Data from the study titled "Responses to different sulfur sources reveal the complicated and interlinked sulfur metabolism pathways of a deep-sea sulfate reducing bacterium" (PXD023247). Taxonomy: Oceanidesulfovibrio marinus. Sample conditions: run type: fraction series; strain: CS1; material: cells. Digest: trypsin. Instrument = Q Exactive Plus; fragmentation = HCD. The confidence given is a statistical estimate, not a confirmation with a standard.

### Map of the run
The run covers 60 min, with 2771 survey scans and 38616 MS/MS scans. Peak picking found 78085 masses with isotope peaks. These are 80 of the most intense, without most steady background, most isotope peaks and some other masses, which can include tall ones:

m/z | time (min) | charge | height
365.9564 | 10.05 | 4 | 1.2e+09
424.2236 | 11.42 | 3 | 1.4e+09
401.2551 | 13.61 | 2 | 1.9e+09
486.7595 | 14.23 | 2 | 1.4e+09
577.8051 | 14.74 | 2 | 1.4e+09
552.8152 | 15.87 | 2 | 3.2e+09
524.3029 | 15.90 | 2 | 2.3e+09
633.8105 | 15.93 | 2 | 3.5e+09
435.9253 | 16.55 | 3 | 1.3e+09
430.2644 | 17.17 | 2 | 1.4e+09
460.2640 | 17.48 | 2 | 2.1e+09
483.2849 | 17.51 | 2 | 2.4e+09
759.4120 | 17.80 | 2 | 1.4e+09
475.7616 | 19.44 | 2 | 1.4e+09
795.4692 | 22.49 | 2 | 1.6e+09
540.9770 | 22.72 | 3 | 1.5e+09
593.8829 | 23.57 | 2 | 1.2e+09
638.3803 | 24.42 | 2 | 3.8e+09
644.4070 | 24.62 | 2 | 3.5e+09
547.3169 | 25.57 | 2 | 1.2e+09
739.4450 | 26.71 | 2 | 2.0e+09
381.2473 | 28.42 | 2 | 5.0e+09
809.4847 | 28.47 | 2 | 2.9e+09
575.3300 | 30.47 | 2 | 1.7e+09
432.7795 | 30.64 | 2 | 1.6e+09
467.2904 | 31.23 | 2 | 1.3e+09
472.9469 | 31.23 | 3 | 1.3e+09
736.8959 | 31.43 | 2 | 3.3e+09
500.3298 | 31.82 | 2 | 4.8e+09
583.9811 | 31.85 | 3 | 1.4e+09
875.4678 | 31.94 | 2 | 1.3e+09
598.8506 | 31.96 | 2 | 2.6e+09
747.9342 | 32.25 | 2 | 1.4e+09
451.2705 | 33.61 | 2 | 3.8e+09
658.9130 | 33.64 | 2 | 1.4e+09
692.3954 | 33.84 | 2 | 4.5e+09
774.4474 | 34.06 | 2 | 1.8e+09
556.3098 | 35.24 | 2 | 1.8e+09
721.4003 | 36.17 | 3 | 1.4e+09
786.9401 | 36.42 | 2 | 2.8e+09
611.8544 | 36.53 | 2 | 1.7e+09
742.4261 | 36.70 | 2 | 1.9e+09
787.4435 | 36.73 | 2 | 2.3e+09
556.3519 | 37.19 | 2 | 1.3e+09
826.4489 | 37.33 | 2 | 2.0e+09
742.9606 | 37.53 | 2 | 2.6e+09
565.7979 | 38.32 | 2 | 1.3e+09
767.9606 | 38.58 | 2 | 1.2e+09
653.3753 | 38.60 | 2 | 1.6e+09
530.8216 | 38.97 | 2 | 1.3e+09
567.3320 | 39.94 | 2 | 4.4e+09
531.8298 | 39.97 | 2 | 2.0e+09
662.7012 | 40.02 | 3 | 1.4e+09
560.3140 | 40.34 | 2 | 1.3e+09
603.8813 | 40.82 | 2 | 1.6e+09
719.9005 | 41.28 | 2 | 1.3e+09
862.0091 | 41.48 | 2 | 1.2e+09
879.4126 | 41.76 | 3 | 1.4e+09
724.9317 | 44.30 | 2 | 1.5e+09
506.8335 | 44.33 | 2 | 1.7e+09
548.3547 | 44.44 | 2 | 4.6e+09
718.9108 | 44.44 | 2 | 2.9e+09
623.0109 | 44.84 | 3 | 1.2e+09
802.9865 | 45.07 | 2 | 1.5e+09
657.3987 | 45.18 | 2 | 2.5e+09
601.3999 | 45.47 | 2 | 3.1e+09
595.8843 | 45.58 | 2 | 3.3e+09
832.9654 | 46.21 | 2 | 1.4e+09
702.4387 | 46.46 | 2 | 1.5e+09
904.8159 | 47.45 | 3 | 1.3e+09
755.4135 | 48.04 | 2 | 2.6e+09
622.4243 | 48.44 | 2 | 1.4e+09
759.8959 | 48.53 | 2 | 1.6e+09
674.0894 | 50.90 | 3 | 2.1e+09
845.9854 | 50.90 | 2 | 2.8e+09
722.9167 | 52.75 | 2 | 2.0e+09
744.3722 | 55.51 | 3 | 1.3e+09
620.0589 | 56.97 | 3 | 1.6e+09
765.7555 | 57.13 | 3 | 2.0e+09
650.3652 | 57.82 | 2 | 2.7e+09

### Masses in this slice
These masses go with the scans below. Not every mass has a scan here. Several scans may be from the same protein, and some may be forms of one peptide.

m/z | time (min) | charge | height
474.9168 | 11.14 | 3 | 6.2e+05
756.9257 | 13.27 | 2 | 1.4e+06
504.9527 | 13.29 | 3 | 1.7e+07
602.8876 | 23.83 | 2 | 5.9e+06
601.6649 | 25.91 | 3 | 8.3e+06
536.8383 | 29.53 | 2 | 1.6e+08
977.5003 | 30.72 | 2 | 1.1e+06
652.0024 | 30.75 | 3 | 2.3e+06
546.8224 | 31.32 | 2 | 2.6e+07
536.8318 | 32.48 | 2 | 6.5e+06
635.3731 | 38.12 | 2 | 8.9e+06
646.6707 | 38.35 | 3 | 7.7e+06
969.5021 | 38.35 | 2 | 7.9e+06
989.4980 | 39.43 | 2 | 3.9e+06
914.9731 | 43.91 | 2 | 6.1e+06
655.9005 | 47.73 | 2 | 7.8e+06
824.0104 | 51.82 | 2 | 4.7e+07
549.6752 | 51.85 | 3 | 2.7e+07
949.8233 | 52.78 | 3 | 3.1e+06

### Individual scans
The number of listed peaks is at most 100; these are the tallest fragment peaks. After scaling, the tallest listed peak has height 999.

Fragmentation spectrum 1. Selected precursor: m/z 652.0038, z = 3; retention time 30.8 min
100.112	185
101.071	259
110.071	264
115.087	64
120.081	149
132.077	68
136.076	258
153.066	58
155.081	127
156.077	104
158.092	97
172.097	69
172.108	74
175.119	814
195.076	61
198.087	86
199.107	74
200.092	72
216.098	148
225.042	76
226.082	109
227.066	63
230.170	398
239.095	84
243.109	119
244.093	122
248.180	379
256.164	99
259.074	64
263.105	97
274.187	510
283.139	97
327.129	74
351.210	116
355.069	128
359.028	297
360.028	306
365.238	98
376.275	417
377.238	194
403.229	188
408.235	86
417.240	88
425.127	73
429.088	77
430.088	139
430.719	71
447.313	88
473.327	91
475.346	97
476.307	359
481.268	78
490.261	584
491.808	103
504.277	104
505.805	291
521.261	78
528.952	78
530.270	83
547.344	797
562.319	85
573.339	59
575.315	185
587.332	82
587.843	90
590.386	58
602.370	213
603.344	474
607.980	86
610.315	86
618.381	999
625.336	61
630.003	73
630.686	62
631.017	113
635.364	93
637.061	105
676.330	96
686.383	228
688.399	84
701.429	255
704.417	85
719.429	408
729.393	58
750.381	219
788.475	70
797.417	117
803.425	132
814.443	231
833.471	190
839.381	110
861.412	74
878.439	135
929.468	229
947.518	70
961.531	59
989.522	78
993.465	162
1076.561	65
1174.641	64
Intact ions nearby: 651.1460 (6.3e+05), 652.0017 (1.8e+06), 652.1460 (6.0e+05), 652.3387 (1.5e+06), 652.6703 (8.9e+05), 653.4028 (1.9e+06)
Suggested sequence: (+229.16)-FVAATNQDQM(+15.99)LSEVR - very high
Fragment ions:
101.071: Q immonium
120.081: F immonium
158.092: y(1)-NH3
175.119: y(1)
198.087: internal-TN-H2O
216.098: internal-TN
230.170: whole tag
243.109: internal-NQ
244.093: internal-QD
274.187: y(2)
377.238: b(1)
403.229: y(3)
430.719: y(7)-H2O 2+
476.307: b(2)
490.261: y(4)
547.344: b(3)
590.386: a(4)
603.344: y(5)
618.381: b(4)
686.383: y(6)-CH4SO
719.429: b(5)
750.381: y(6)
814.443: y(7)-CH4SO
833.471: b(6)
861.412: y(7)-NH3
878.439: y(7)
929.468: y(8)-CH4SO
961.531: b(7)
993.465: y(8)
1076.561: b(8)

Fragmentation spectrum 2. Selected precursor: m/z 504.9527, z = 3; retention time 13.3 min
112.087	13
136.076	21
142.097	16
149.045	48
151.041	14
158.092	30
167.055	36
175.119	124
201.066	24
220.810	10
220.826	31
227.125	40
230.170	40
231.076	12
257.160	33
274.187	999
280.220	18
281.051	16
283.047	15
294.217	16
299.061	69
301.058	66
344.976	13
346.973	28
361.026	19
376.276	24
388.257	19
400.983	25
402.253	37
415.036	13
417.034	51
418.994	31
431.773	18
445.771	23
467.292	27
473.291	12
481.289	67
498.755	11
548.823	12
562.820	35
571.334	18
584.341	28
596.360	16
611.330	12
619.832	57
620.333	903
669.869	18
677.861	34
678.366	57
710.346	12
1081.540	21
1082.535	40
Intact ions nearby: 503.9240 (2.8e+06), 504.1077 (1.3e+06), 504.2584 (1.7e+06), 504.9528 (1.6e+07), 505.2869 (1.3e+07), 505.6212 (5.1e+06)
Suggested sequence: (+229.16)-K(+229.16)SESAYDVR - high
Fragment ions:
112.087: R-NH3 immonium
136.076: Y immonium
158.092: y(1)-NH3
175.119: y(1)
230.170: whole tag
257.160: y(2)-NH3
274.187: y(2)
294.217: b(1) 2+
402.253: b(3) 2+
445.771: b(4) 2+
481.289: b(5) 2+
562.820: b(6) 2+
611.330: b(7)-H2O 2+
620.333: b(7) 2+
669.869: b(8) 2+
710.346: y(6)

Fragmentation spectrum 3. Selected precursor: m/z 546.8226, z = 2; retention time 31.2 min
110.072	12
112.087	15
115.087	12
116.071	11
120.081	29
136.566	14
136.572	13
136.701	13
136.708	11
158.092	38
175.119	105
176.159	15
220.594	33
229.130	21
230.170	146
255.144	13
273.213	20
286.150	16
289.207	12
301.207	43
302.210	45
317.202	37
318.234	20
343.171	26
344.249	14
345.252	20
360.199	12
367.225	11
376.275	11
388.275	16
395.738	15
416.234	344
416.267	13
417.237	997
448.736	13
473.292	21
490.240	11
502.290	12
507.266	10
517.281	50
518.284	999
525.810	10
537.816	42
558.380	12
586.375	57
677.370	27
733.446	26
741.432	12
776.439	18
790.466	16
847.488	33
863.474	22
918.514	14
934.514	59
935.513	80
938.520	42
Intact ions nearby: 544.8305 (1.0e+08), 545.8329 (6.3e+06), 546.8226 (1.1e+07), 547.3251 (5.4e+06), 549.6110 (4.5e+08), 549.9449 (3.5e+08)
Suggested sequence: (+229.16)-SVGLFGGAR - very high
Fragment ions:
112.087: R-NH3 immonium
120.081: F immonium
158.092: y(1)-NH3
175.119: y(1)
229.130: y(2)-NH3
230.170: whole tag
286.150: y(3)-NH3
289.207: a(1)
317.202: b(1)
343.171: y(4)-NH3
360.199: y(4)
388.275: a(2)
416.267: b(2)
473.292: b(3)
490.240: y(5)-NH3
507.266: y(5)
537.816: precursor-H2O 2+
558.380: a(4)
586.375: b(4)
677.370: y(7)
733.446: b(5)
776.439: y(8)
790.466: b(6)
847.488: b(7)
918.514: b(8)

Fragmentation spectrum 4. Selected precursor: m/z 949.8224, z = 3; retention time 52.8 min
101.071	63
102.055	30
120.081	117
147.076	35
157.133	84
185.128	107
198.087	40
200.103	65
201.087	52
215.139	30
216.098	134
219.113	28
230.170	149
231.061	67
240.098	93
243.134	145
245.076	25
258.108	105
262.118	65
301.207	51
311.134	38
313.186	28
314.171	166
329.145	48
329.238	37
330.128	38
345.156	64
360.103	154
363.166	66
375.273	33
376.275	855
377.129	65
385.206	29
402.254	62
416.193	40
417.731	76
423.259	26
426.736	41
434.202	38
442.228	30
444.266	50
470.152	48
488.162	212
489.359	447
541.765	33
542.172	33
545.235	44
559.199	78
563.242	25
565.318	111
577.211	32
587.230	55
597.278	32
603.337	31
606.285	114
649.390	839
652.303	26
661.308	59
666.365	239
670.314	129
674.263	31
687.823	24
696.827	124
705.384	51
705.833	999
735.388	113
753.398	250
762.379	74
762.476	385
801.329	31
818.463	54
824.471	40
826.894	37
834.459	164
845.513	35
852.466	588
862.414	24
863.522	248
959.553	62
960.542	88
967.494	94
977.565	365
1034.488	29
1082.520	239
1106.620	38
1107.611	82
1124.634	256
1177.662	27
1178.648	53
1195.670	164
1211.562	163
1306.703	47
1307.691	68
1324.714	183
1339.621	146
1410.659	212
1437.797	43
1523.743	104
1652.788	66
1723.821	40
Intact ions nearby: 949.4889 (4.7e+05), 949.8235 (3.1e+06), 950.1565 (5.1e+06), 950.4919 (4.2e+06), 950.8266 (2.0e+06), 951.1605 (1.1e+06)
Suggested sequence: (+229.16)-ATYTSVN(+0.98)DEQAIEAFNTLC(+57.02)LK(+229.16) - very high
Fragment ions:
101.071: Q immonium
102.055: E immonium
120.081: F immonium
157.133: internal-AI-CO
185.128: internal-AI
198.087: internal-NT-H2O
200.103: internal-QA
201.087: internal-EA
215.139: internal-TL
216.098: internal-NT
219.113: internal-AF
230.170: whole tag
231.061: internal-N(+0.98)D
240.098: internal-EQ-H2O
243.134: internal-IE
245.076: internal-DE
258.108: internal-EQ
262.118: internal-FN
301.207: b(1)
311.134: internal-EQA-H2O
313.186: internal-QAI
314.171: internal-AIE
329.145: internal-EQA
330.128: internal-VN(+0.98)D
345.156: internal-FNT-H2O
360.103: internal-N(+0.98)DE
363.166: internal-FNT
376.275: y(1)
385.206: internal-AIEA
402.254: b(2)
423.259: y(5)-H2O 2+
434.202: internal-AFNT
442.228: internal-EQAI
488.162: internal-N(+0.98)DEQ
489.359: y(2)
565.318: b(3)
649.390: y(3)
666.365: b(4)
735.388: b(5)-H2O
753.398: b(5)
762.476: y(4)
824.471: a(6)
834.459: b(6)-H2O
845.513: y(5)-H2O
852.466: b(6)
863.522: y(5)
959.553: y(6)-H2O
960.542: y(6)-NH3
967.494: b(7)
977.565: y(6)
1082.520: b(8)
1106.620: y(7)-H2O
1107.611: y(7)-NH3
1124.634: y(7)
1177.662: y(8)-H2O
1178.648: y(8)-NH3
1195.670: y(8)
1211.562: b(9)
1306.703: y(9)-H2O
1307.691: y(9)-NH3
1324.714: y(9)
1339.621: b(10)
1410.659: b(11)
1437.797: y(10)
1523.743: b(12)
1652.788: b(13)
1723.821: b(14)

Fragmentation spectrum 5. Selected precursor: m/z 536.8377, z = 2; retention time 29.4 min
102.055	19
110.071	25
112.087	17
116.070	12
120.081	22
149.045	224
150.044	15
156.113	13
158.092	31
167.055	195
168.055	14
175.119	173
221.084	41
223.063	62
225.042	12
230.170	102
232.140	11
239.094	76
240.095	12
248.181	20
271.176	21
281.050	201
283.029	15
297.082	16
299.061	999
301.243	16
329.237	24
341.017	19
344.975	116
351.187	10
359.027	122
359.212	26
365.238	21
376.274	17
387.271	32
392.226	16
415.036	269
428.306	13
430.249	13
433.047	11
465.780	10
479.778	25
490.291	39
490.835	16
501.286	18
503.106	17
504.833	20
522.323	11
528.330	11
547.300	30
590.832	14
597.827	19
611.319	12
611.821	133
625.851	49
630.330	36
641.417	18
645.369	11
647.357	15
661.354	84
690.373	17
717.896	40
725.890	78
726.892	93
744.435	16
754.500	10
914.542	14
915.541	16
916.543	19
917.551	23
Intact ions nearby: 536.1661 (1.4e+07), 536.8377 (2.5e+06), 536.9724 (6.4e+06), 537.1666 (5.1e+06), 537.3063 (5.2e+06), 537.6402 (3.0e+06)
Suggested sequence: (+229.16)-VVVNLSGR - high
Fragment ions:
112.087: R-NH3 immonium
158.092: y(1)-NH3
175.119: y(1)
230.170: whole tag
232.140: y(2)
301.243: a(1)
329.237: b(1)
428.306: b(2)
641.417: b(4)
645.369: y(6)
744.435: y(7)
754.500: b(5)

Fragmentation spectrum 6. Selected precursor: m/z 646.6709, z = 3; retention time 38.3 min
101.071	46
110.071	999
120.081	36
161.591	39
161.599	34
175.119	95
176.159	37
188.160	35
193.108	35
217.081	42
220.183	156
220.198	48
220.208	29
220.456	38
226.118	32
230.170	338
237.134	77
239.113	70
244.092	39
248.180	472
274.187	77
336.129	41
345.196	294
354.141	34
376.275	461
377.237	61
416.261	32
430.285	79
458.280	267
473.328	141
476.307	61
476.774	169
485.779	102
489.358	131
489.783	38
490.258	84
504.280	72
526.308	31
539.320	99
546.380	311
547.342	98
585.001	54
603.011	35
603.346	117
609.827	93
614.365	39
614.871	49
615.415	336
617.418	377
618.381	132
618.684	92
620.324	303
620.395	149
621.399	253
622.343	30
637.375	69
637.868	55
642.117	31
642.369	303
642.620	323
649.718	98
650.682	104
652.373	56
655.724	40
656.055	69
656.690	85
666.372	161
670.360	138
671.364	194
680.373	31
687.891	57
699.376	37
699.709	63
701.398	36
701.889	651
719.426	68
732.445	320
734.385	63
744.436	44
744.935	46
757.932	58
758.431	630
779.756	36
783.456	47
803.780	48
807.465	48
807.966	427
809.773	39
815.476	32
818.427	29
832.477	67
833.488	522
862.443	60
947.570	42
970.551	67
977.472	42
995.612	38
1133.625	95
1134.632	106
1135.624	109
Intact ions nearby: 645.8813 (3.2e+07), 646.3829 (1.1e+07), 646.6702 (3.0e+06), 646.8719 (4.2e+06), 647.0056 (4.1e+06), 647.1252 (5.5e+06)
Compared with scan 1, this peptide measures about 16.00 Da lighter. The peaks in common include that scan's b(2), b(3), b(4), b(5), y(1), y(2), y(4) and y(5). Shifted by that mass: scan 1's y(6) to 734.385, y(7) to 862.443, y(8) to 977.472.
Suggested sequence: (+229.16)-FVAATNQDQMLSEVR - high
Fragment ions:
101.071: Q immonium
120.081: F immonium
175.119: y(1)
230.170: whole tag
274.187: y(2)
377.237: b(1)
476.307: b(2)
490.258: y(4)
547.342: b(3)
603.346: y(5)
618.381: b(4)
719.426: b(5)
734.385: y(6)
862.443: y(7)
977.472: y(8)

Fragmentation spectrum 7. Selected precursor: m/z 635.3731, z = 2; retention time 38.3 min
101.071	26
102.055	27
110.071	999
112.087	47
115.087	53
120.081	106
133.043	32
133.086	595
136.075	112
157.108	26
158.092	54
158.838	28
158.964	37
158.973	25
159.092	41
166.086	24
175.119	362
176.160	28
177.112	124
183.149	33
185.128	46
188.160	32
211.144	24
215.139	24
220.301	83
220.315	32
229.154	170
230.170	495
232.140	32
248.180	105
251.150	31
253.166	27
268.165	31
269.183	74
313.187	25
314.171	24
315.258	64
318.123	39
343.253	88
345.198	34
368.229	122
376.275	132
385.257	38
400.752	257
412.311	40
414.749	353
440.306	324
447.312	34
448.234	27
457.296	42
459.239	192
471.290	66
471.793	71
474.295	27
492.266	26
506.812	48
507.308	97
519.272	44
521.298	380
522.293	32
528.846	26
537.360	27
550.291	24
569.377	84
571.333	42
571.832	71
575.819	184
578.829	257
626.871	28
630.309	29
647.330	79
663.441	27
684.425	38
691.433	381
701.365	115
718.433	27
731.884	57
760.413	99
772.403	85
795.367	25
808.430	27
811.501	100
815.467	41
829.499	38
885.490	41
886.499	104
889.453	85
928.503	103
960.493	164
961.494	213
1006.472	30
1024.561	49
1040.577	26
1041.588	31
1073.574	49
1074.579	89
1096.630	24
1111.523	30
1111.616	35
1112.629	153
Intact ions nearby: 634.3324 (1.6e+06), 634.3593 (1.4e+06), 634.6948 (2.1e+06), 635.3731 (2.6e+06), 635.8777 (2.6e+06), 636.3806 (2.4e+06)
Suggested sequence: (+229.16)-GGDLEALRPL - low
Fragment ions:
102.055: E immonium
112.087: R-NH3 immonium
211.144: y(2)-H2O
229.154: y(2)
230.170: whole tag
368.229: y(3)-NH3
385.257: y(3)
459.239: b(3)
521.298: b(8) 2+
569.377: y(5)
701.365: b(5)
772.403: b(6)
811.501: y(7)
885.490: b(7)
1024.561: b(8)-NH3
1041.588: b(8)

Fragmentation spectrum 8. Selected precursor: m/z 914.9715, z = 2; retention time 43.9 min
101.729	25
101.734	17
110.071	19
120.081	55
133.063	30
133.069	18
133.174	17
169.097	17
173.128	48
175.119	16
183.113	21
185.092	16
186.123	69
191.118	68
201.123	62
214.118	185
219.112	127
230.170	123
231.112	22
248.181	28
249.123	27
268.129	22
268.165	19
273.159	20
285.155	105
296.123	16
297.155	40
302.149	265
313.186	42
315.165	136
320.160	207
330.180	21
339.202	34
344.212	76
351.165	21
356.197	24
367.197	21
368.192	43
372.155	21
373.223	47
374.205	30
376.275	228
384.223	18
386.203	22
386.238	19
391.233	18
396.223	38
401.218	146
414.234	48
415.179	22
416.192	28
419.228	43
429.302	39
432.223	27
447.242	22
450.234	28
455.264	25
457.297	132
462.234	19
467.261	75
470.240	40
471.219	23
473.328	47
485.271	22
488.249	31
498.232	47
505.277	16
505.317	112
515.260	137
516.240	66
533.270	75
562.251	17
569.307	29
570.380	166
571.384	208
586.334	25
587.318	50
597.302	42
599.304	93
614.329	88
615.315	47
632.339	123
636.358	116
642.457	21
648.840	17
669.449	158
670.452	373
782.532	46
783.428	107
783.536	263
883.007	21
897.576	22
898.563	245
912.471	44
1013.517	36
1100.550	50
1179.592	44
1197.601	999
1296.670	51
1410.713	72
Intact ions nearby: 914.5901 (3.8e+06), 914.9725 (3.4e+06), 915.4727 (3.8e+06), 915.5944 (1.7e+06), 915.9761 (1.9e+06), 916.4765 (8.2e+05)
Suggested sequence: AFTVNVPSTEFMEK(+229.16) - very high
Fragment ions:
120.081: F immonium
173.128: internal-TV-CO
183.113: internal-TV-H2O
185.092: internal-PS
186.123: internal-VN-CO
191.118: a(2)
201.123: internal-TV
214.118: internal-VN
219.112: b(2)
230.170: whole tag
231.112: internal-FT-H2O
249.123: internal-FT
297.155: internal-TVN-H2O
302.149: b(3)-H2O
313.186: internal-VNV
315.165: internal-TVN
320.160: b(3)
376.275: y(1)
391.233: a(4)
401.218: b(4)-H2O
414.234: internal-TVNV
415.179: internal-PSTE
419.228: b(4)
462.234: internal-FTVN
505.277: a(5)
505.317: y(2)
515.260: b(5)-H2O
516.240: b(5)-NH3
533.270: b(5)
562.251: internal-PSTEF
599.304: y(8) 2+
614.329: b(6)-H2O
615.315: b(6)-NH3
632.339: b(6)
636.358: y(3)
648.840: y(9) 2+
783.428: y(4)
912.471: y(5)
1013.517: y(6)
1100.550: y(7)
1179.592: y(8)-H2O
1197.601: y(8)
1296.670: y(9)
1410.713: y(10)

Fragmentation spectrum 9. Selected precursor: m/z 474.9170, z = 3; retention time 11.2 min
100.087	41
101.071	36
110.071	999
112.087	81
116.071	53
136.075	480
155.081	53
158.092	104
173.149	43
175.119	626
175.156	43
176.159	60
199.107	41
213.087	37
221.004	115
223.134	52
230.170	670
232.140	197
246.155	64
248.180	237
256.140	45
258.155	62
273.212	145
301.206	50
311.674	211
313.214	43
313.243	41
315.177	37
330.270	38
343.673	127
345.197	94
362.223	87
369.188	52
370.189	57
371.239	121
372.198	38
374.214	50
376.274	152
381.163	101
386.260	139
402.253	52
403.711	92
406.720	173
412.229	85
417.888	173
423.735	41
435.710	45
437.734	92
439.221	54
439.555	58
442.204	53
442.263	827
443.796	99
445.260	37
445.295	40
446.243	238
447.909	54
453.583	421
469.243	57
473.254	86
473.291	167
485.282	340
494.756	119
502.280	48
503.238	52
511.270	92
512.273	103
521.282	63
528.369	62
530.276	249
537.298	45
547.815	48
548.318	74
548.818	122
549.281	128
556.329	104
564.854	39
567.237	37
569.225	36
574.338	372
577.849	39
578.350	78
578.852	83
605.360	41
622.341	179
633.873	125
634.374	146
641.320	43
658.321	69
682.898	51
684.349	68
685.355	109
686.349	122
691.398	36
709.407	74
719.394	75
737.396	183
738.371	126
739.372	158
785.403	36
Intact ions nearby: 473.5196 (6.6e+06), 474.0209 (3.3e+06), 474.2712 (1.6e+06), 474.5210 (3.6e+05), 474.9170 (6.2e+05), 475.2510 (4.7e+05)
Suggested sequence: (+229.16)-ATATYHNIM(+15.99)R - very high
Fragment ions:
110.071: H immonium
112.087: R-NH3 immonium
136.075: Y immonium
158.092: y(1)-NH3
175.119: y(1)
230.170: whole tag
258.155: y(2)-CH4SO
273.212: a(1)
301.206: b(1)
311.674: y(5)-CH4SO 2+
343.673: y(5) 2+
371.239: y(3)-CH4SO
402.253: b(2)
437.734: b(6) 2+
445.295: a(3)
453.583: precursor-CH4SO 3+
469.243: precursor-NH3 3+
473.291: b(3)
485.282: y(4)-CH4SO
494.756: b(7) 2+
549.281: y(4)
556.329: b(4)-H2O
574.338: b(4)
622.341: y(5)-CH4SO
709.407: a(5)
719.394: b(5)-H2O
737.396: b(5)
785.403: y(6)-CH4SO
Probably mixed in: (+229.16)-DQGPGIK(+229.16)PEHQAR, 4+, precursor 473.52. Ions: y(2) 246.155, y(3) 374.214, b(2) 473.254, y(4) 511.270, b(3) 530.276, b(5) 684.349

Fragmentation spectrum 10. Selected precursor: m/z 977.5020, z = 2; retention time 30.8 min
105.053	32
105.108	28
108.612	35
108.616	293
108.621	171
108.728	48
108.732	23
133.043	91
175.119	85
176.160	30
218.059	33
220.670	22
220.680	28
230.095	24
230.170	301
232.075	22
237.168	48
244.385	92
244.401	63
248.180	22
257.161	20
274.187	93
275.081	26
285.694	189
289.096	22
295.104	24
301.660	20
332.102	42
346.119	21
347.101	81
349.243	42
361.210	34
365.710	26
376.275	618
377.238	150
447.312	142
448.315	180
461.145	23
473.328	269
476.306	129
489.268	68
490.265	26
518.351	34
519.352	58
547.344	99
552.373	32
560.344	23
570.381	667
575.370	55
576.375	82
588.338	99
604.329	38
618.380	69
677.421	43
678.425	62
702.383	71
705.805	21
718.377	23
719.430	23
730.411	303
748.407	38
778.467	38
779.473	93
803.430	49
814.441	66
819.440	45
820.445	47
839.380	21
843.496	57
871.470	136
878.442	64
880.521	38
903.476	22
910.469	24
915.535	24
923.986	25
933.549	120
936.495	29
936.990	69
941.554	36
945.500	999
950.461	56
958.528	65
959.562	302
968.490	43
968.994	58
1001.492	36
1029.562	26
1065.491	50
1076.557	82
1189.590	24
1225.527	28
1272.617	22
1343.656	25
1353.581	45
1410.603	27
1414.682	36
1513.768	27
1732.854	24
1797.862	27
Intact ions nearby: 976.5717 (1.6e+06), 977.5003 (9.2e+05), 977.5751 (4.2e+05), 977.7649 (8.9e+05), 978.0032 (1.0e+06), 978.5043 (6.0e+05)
Same neutral mass as scan 1, at another charge and at about the same time. The peaks in common include scan 1's b(3), b(4), b(5), b(8), y(1), y(2), y(4) and y(7).
Suggested sequence: (+229.16)-FVAATNQDQM(+15.99)LSEVR - high
Fragment ions:
175.119: y(1)
230.170: whole tag
257.161: y(2)-NH3
274.187: y(2)
349.243: a(1)
377.238: b(1)
448.315: a(2)
476.306: b(2)
490.265: y(4)
519.352: a(3)
547.344: b(3)
618.380: b(4)
719.430: b(5)
814.441: y(7)-CH4SO
878.442: y(7)
945.500: precursor-CH4SO 2+
968.490: precursor-H2O 2+
968.994: precursor-NH3 2+
1076.557: b(8)
1272.617: y(11)-CH4SO
1343.656: y(12)-CH4SO
1414.682: y(13)-CH4SO
1513.768: y(14)-CH4SO

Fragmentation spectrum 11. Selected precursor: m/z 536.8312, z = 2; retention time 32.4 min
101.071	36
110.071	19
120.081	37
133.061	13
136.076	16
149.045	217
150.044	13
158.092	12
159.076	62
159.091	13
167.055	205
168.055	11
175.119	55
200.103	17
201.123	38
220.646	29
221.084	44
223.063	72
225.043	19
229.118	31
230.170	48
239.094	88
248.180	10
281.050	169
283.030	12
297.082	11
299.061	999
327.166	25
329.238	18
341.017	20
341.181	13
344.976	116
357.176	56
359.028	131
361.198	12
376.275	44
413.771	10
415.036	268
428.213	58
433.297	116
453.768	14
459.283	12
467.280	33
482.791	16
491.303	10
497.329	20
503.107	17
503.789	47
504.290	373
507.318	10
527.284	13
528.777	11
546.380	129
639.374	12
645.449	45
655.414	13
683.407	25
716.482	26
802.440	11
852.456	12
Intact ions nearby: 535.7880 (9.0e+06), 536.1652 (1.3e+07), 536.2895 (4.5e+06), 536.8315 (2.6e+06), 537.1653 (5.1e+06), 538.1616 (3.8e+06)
Suggested sequence: DLQAVIGK(+229.16) - high
Fragment ions:
101.071: Q immonium
201.123: a(2)
229.118: b(2)
230.170: whole tag
357.176: b(3)
376.275: y(1)
428.213: b(4)
433.297: y(2)
527.284: b(5)
546.380: y(3)
645.449: y(4)
716.482: y(5)

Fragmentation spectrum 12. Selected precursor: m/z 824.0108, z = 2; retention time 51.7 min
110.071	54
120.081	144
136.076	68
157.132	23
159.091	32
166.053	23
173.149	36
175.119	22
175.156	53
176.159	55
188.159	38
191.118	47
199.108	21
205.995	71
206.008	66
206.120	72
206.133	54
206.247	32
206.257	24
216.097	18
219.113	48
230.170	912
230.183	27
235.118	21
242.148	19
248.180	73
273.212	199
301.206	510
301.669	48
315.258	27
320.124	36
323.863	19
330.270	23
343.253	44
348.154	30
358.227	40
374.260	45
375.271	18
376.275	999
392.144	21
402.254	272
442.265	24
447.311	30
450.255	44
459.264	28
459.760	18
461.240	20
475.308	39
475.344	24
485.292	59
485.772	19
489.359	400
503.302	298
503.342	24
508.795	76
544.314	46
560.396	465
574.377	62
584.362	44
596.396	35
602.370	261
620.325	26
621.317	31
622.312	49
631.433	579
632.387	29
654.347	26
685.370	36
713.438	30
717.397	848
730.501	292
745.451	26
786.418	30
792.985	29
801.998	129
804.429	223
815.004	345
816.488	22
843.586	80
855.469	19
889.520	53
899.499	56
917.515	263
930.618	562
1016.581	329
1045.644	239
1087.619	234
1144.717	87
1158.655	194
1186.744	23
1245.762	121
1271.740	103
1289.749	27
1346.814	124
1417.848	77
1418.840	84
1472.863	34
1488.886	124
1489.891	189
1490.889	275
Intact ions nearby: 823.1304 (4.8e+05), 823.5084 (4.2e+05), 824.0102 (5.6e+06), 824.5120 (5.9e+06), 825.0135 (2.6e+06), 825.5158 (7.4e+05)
Suggested sequence: (+229.16)-ATTVDSLVAALK(+229.16) - very high
Fragment ions:
230.170: whole tag
242.148: internal-VAA
273.212: a(1)
301.206: b(1)
374.260: a(2)
376.275: y(1)
402.254: b(2)
475.308: a(3)
485.292: b(3)-H2O
489.359: y(2)
503.302: b(3)
560.396: y(3)
574.377: a(4)
584.362: b(4)-H2O
602.370: b(4)
631.433: y(4)
717.397: b(5)
730.501: y(5)
786.418: b(6)-H2O
804.429: b(6)
815.004: precursor-H2O 2+
843.586: y(6)
889.520: a(7)
899.499: b(7)-H2O
917.515: b(7)
930.618: y(7)
1016.581: b(8)
1045.644: y(8)
1087.619: b(9)
1144.717: y(9)
1158.655: b(10)
1245.762: y(10)
1271.740: b(11)
1346.814: y(11)

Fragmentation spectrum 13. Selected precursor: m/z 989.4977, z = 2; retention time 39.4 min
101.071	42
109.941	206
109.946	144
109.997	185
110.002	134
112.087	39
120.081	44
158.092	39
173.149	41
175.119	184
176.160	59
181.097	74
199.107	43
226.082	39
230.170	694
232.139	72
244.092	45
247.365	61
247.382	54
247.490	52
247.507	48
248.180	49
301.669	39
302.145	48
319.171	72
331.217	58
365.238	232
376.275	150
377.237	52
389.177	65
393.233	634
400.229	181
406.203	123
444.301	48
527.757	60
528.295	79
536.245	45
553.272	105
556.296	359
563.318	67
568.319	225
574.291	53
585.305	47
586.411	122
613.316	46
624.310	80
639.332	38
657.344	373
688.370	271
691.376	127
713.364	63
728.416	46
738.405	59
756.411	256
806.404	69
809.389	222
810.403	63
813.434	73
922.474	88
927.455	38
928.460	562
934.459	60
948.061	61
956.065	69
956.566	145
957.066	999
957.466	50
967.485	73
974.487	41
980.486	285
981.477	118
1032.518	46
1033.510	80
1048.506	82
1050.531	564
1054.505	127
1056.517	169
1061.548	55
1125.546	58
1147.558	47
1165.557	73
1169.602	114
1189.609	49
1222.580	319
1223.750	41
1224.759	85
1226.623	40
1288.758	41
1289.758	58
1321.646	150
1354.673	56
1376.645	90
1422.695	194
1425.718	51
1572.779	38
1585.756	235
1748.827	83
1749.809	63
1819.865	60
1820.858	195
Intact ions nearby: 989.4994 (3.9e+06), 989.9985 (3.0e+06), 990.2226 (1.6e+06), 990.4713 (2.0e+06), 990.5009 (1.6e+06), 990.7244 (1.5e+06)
Suggested sequence: (+229.16)-YYTVGDQIGQAFSSGR - very high
Fragment ions:
101.071: Q immonium
112.087: R-NH3 immonium
120.081: F immonium
158.092: y(1)-NH3
175.119: y(1)
230.170: whole tag
232.139: y(2)
244.092: internal-DQ
302.145: y(3)-NH3
319.171: y(3)
365.238: a(1)
389.177: y(4)-NH3
393.233: b(1)
406.203: y(4)
536.245: y(5)-NH3
553.272: y(5)
556.296: b(2)
624.310: y(6)
639.332: b(3)-H2O
657.344: b(3)
728.416: a(4)
738.405: b(4)-H2O
756.411: b(4)
809.389: y(8)
813.434: b(5)
922.474: y(9)
928.460: b(6)
980.486: precursor-H2O 2+
1032.518: y(10)-H2O
1033.510: y(10)-NH3
1050.531: y(10)
1056.517: b(7)
1165.557: y(11)
1169.602: b(8)
1222.580: y(12)
1226.623: b(9)
1321.646: y(13)
1354.673: b(10)
1422.695: y(14)
1425.718: b(11)
1572.779: b(12)
1585.756: y(15)

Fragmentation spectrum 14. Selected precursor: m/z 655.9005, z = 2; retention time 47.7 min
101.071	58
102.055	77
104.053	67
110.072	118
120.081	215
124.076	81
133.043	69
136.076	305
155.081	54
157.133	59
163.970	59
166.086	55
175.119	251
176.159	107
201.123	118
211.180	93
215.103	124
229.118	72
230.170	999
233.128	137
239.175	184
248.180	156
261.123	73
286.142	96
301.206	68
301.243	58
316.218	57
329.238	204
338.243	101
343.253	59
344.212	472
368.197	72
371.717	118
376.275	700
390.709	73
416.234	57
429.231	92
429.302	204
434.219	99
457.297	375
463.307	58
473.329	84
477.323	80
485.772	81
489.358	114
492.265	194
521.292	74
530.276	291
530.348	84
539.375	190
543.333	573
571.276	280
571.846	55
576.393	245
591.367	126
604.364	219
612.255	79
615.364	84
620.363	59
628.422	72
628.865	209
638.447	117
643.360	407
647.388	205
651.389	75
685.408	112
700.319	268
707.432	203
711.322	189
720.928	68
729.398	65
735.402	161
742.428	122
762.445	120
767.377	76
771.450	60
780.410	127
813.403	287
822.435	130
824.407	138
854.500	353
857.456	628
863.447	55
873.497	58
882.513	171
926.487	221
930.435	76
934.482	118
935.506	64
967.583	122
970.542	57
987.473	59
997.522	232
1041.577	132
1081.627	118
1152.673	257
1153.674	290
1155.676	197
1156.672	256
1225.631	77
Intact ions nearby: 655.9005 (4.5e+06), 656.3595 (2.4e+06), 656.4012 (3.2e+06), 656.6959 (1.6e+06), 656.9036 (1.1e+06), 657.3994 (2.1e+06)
Suggested sequence: (+229.16)-NIFMSLK(+229.16) - very high
Fragment ions:
104.053: M immonium
120.081: F immonium
230.170: whole tag
316.218: a(1)
344.212: b(1)
376.275: y(1)
429.302: a(2)
457.297: b(2)
489.358: y(2)
576.393: y(3)
604.364: b(3)
647.388: precursor-NH3 2+
707.432: y(4)
735.402: b(4)
822.435: b(5)
854.500: y(5)
967.583: y(6)
Probably mixed in: (+229.16)-ADNLVDIALLEHC(+57.02)VR, 3+, precursor 656.36. Ions: y(1) 175.119, b(2) 416.234, y(3) 434.219, b(3) 530.276, y(4) 571.276, b(4) 643.360, y(5) 700.319, b(5) 742.428, y(6) 813.403, b(6) 857.456, y(7) 926.487, b(7) 970.542, y(8) 997.522, b(8) 1041.577, y(10) 1225.631

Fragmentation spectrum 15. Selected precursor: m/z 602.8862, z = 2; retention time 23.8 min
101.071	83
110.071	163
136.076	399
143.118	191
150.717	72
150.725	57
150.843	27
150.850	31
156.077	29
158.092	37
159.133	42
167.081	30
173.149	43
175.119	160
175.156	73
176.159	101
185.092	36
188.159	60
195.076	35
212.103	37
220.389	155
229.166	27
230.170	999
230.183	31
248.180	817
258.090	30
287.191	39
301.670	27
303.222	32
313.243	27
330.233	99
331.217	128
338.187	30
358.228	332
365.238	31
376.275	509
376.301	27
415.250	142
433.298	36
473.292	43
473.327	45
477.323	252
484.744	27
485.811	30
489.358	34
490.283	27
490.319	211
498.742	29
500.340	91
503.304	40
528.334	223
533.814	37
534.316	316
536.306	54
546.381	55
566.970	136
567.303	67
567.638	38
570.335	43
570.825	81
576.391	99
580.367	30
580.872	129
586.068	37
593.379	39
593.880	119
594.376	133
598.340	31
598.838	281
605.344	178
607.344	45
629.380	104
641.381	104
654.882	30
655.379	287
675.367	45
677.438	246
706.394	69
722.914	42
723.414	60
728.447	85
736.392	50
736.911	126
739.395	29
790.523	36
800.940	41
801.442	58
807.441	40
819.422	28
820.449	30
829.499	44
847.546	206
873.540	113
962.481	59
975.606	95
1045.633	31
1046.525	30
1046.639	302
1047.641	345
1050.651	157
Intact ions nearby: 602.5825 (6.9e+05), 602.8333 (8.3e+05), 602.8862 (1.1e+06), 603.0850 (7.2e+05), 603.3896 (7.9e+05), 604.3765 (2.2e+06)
Suggested sequence: (+229.16)-QGITVTK(+229.16) - very high
Fragment ions:
101.071: Q immonium
230.170: whole tag
330.233: a(1)
358.228: b(1)
376.275: y(1)
415.250: b(2)
477.323: y(2)
500.340: a(3)
528.334: b(3)
576.391: y(3)
593.880: precursor-H2O 2+
594.376: precursor-NH3 2+
629.380: b(4)
677.438: y(4)
728.447: b(5)
790.523: y(5)
829.499: b(6)
847.546: y(6)

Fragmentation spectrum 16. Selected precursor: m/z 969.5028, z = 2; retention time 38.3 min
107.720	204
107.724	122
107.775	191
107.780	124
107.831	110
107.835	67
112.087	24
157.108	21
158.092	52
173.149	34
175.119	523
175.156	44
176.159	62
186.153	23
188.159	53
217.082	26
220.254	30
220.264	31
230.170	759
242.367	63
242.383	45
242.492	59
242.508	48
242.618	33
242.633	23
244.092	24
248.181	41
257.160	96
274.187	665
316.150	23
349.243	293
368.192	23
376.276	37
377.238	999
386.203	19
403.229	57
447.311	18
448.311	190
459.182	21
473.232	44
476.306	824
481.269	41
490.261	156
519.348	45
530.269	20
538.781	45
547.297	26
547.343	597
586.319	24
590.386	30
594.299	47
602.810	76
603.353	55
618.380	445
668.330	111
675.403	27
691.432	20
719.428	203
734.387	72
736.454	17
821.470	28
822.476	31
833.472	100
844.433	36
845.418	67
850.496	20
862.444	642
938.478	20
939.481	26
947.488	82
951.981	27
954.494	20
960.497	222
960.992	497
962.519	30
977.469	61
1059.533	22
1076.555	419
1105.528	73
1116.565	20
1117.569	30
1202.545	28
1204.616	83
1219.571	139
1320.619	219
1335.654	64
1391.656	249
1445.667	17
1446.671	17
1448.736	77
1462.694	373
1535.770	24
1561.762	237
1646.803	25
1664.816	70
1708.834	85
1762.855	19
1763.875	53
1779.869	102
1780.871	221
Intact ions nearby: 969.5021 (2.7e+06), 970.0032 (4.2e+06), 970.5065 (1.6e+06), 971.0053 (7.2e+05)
Same neutral mass as scan 6, at another charge and at about the same time. Recurring here: scan 6's b(4), b(5), y(1), y(2), y(4), y(6), y(7) and y(8).
Suggested sequence: (+229.16)-FVAATNQDQMLSEVR - very high
Fragment ions:
112.087: R-NH3 immonium
157.108: y(1)-H2O
158.092: y(1)-NH3
175.119: y(1)
217.082: internal-SE
230.170: whole tag
244.092: internal-QD
257.160: y(2)-NH3
274.187: y(2)
316.150: internal-SEV
349.243: a(1)
377.238: b(1)
386.203: y(3)-NH3
403.229: y(3)
448.311: a(2)
459.182: internal-TNQD
473.232: y(4)-NH3
476.306: b(2)
490.261: y(4)
519.348: a(3)
547.343: b(3)
586.319: y(5)-NH3
590.386: a(4)
618.380: b(4)
691.432: a(5)
719.428: b(5)
734.387: y(6)
833.472: b(6)
844.433: y(7)-H2O
845.418: y(7)-NH3
862.444: y(7)
960.497: precursor-H2O 2+
960.992: precursor-NH3 2+
977.469: y(8)
1059.533: b(8)-NH3
1076.555: b(8)
1105.528: y(9)
1202.545: y(10)-NH3
1204.616: b(9)
1219.571: y(10)
1320.619: y(11)
1335.654: b(10)
1391.656: y(12)
1445.667: y(13)-NH3
1446.671: y(13)-NH3 isotope
1448.736: b(11)
1462.694: y(13)
1535.770: b(12)
1561.762: y(14)
1646.803: b(13)-H2O
1664.816: b(13)
1763.875: b(14)

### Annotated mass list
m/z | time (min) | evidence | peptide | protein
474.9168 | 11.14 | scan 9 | (+229.16)-ATATYHNIM(+15.99)R | Flavin reductase family protein (A0A6P1ZL31)
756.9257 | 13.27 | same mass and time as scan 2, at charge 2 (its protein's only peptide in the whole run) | (+229.16)-K(+229.16)SESAYDVR | Metal-dependent hydrolase (A0ABX6NB52) (rests on one peptide)
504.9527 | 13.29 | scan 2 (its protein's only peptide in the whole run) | (+229.16)-K(+229.16)SESAYDVR | Metal-dependent hydrolase (A0ABX6NB52) (rests on one peptide)
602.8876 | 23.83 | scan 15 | (+229.16)-QGITVTK(+229.16) | Multidrug efflux RND transporter permease subunit (A0ABX6NG15)
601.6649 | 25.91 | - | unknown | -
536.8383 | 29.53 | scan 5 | (+229.16)-VVVNLSGR | trpB
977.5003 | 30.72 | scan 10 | (+229.16)-FVAATNQDQM(+15.99)LSEVR | Multidrug efflux RND transporter permease subunit (A0ABX6NG15)
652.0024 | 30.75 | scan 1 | (+229.16)-FVAATNQDQM(+15.99)LSEVR | Multidrug efflux RND transporter permease subunit (A0ABX6NG15)
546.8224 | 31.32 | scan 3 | (+229.16)-SVGLFGGAR | murD
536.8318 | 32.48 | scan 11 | DLQAVIGK(+229.16) | trpB
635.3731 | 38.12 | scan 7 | (+229.16)-GGDLEALRPL (only a guess) | murD, if the peptide is right
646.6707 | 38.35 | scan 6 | (+229.16)-FVAATNQDQMLSEVR | Multidrug efflux RND transporter permease subunit (A0ABX6NG15)
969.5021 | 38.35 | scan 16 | (+229.16)-FVAATNQDQMLSEVR | Multidrug efflux RND transporter permease subunit (A0ABX6NG15)
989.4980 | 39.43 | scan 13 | (+229.16)-YYTVGDQIGQAFSSGR | Flavin reductase family protein (A0A6P1ZL31)
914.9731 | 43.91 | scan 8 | AFTVNVPSTEFMEK(+229.16) | Flavin reductase family protein (A0A6P1ZL31)
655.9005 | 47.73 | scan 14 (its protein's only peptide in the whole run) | (+229.16)-NIFMSLK(+229.16) | cysC (rests on one peptide)
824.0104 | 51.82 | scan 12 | (+229.16)-ATTVDSLVAALK(+229.16) | murD
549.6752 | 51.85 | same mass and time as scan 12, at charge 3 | (+229.16)-ATTVDSLVAALK(+229.16) | murD
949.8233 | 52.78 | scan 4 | (+229.16)-ATYTSVN(+0.98)DEQAIEAFNTLC(+57.02)LK(+229.16) | trpB

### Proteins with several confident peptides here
- Scans 1, 6, 10, 15 and 16: 2 peptides of Multidrug efflux RND transporter permease subunit (E8L03_11760, A0ABX6NG15). These scans cover residues 126-132 and 699-713 of its 1055 residues.
- Scans 3 and 12: 2 peptides of UDP-N-acetylmuramoylalanine--D-glutamate ligase (murD, A0A6P1ZN46). These scans cover residues 313-324 and 356-364 of its 429 residues. Scan 7 may belong here too.
- Scans 4, 5 and 11: 3 peptides of Tryptophan synthase beta chain (trpB, A0ABX6NHZ3). These scans cover residues 208-215, 327-347 and 376-383 of its 402 residues.
- Scans 8, 9 and 13: 3 peptides of Flavin reductase family protein (DQK91_03870, A0A6P1ZL31). These scans cover residues 52-61, 64-77 and 169-184 of its 191 residues.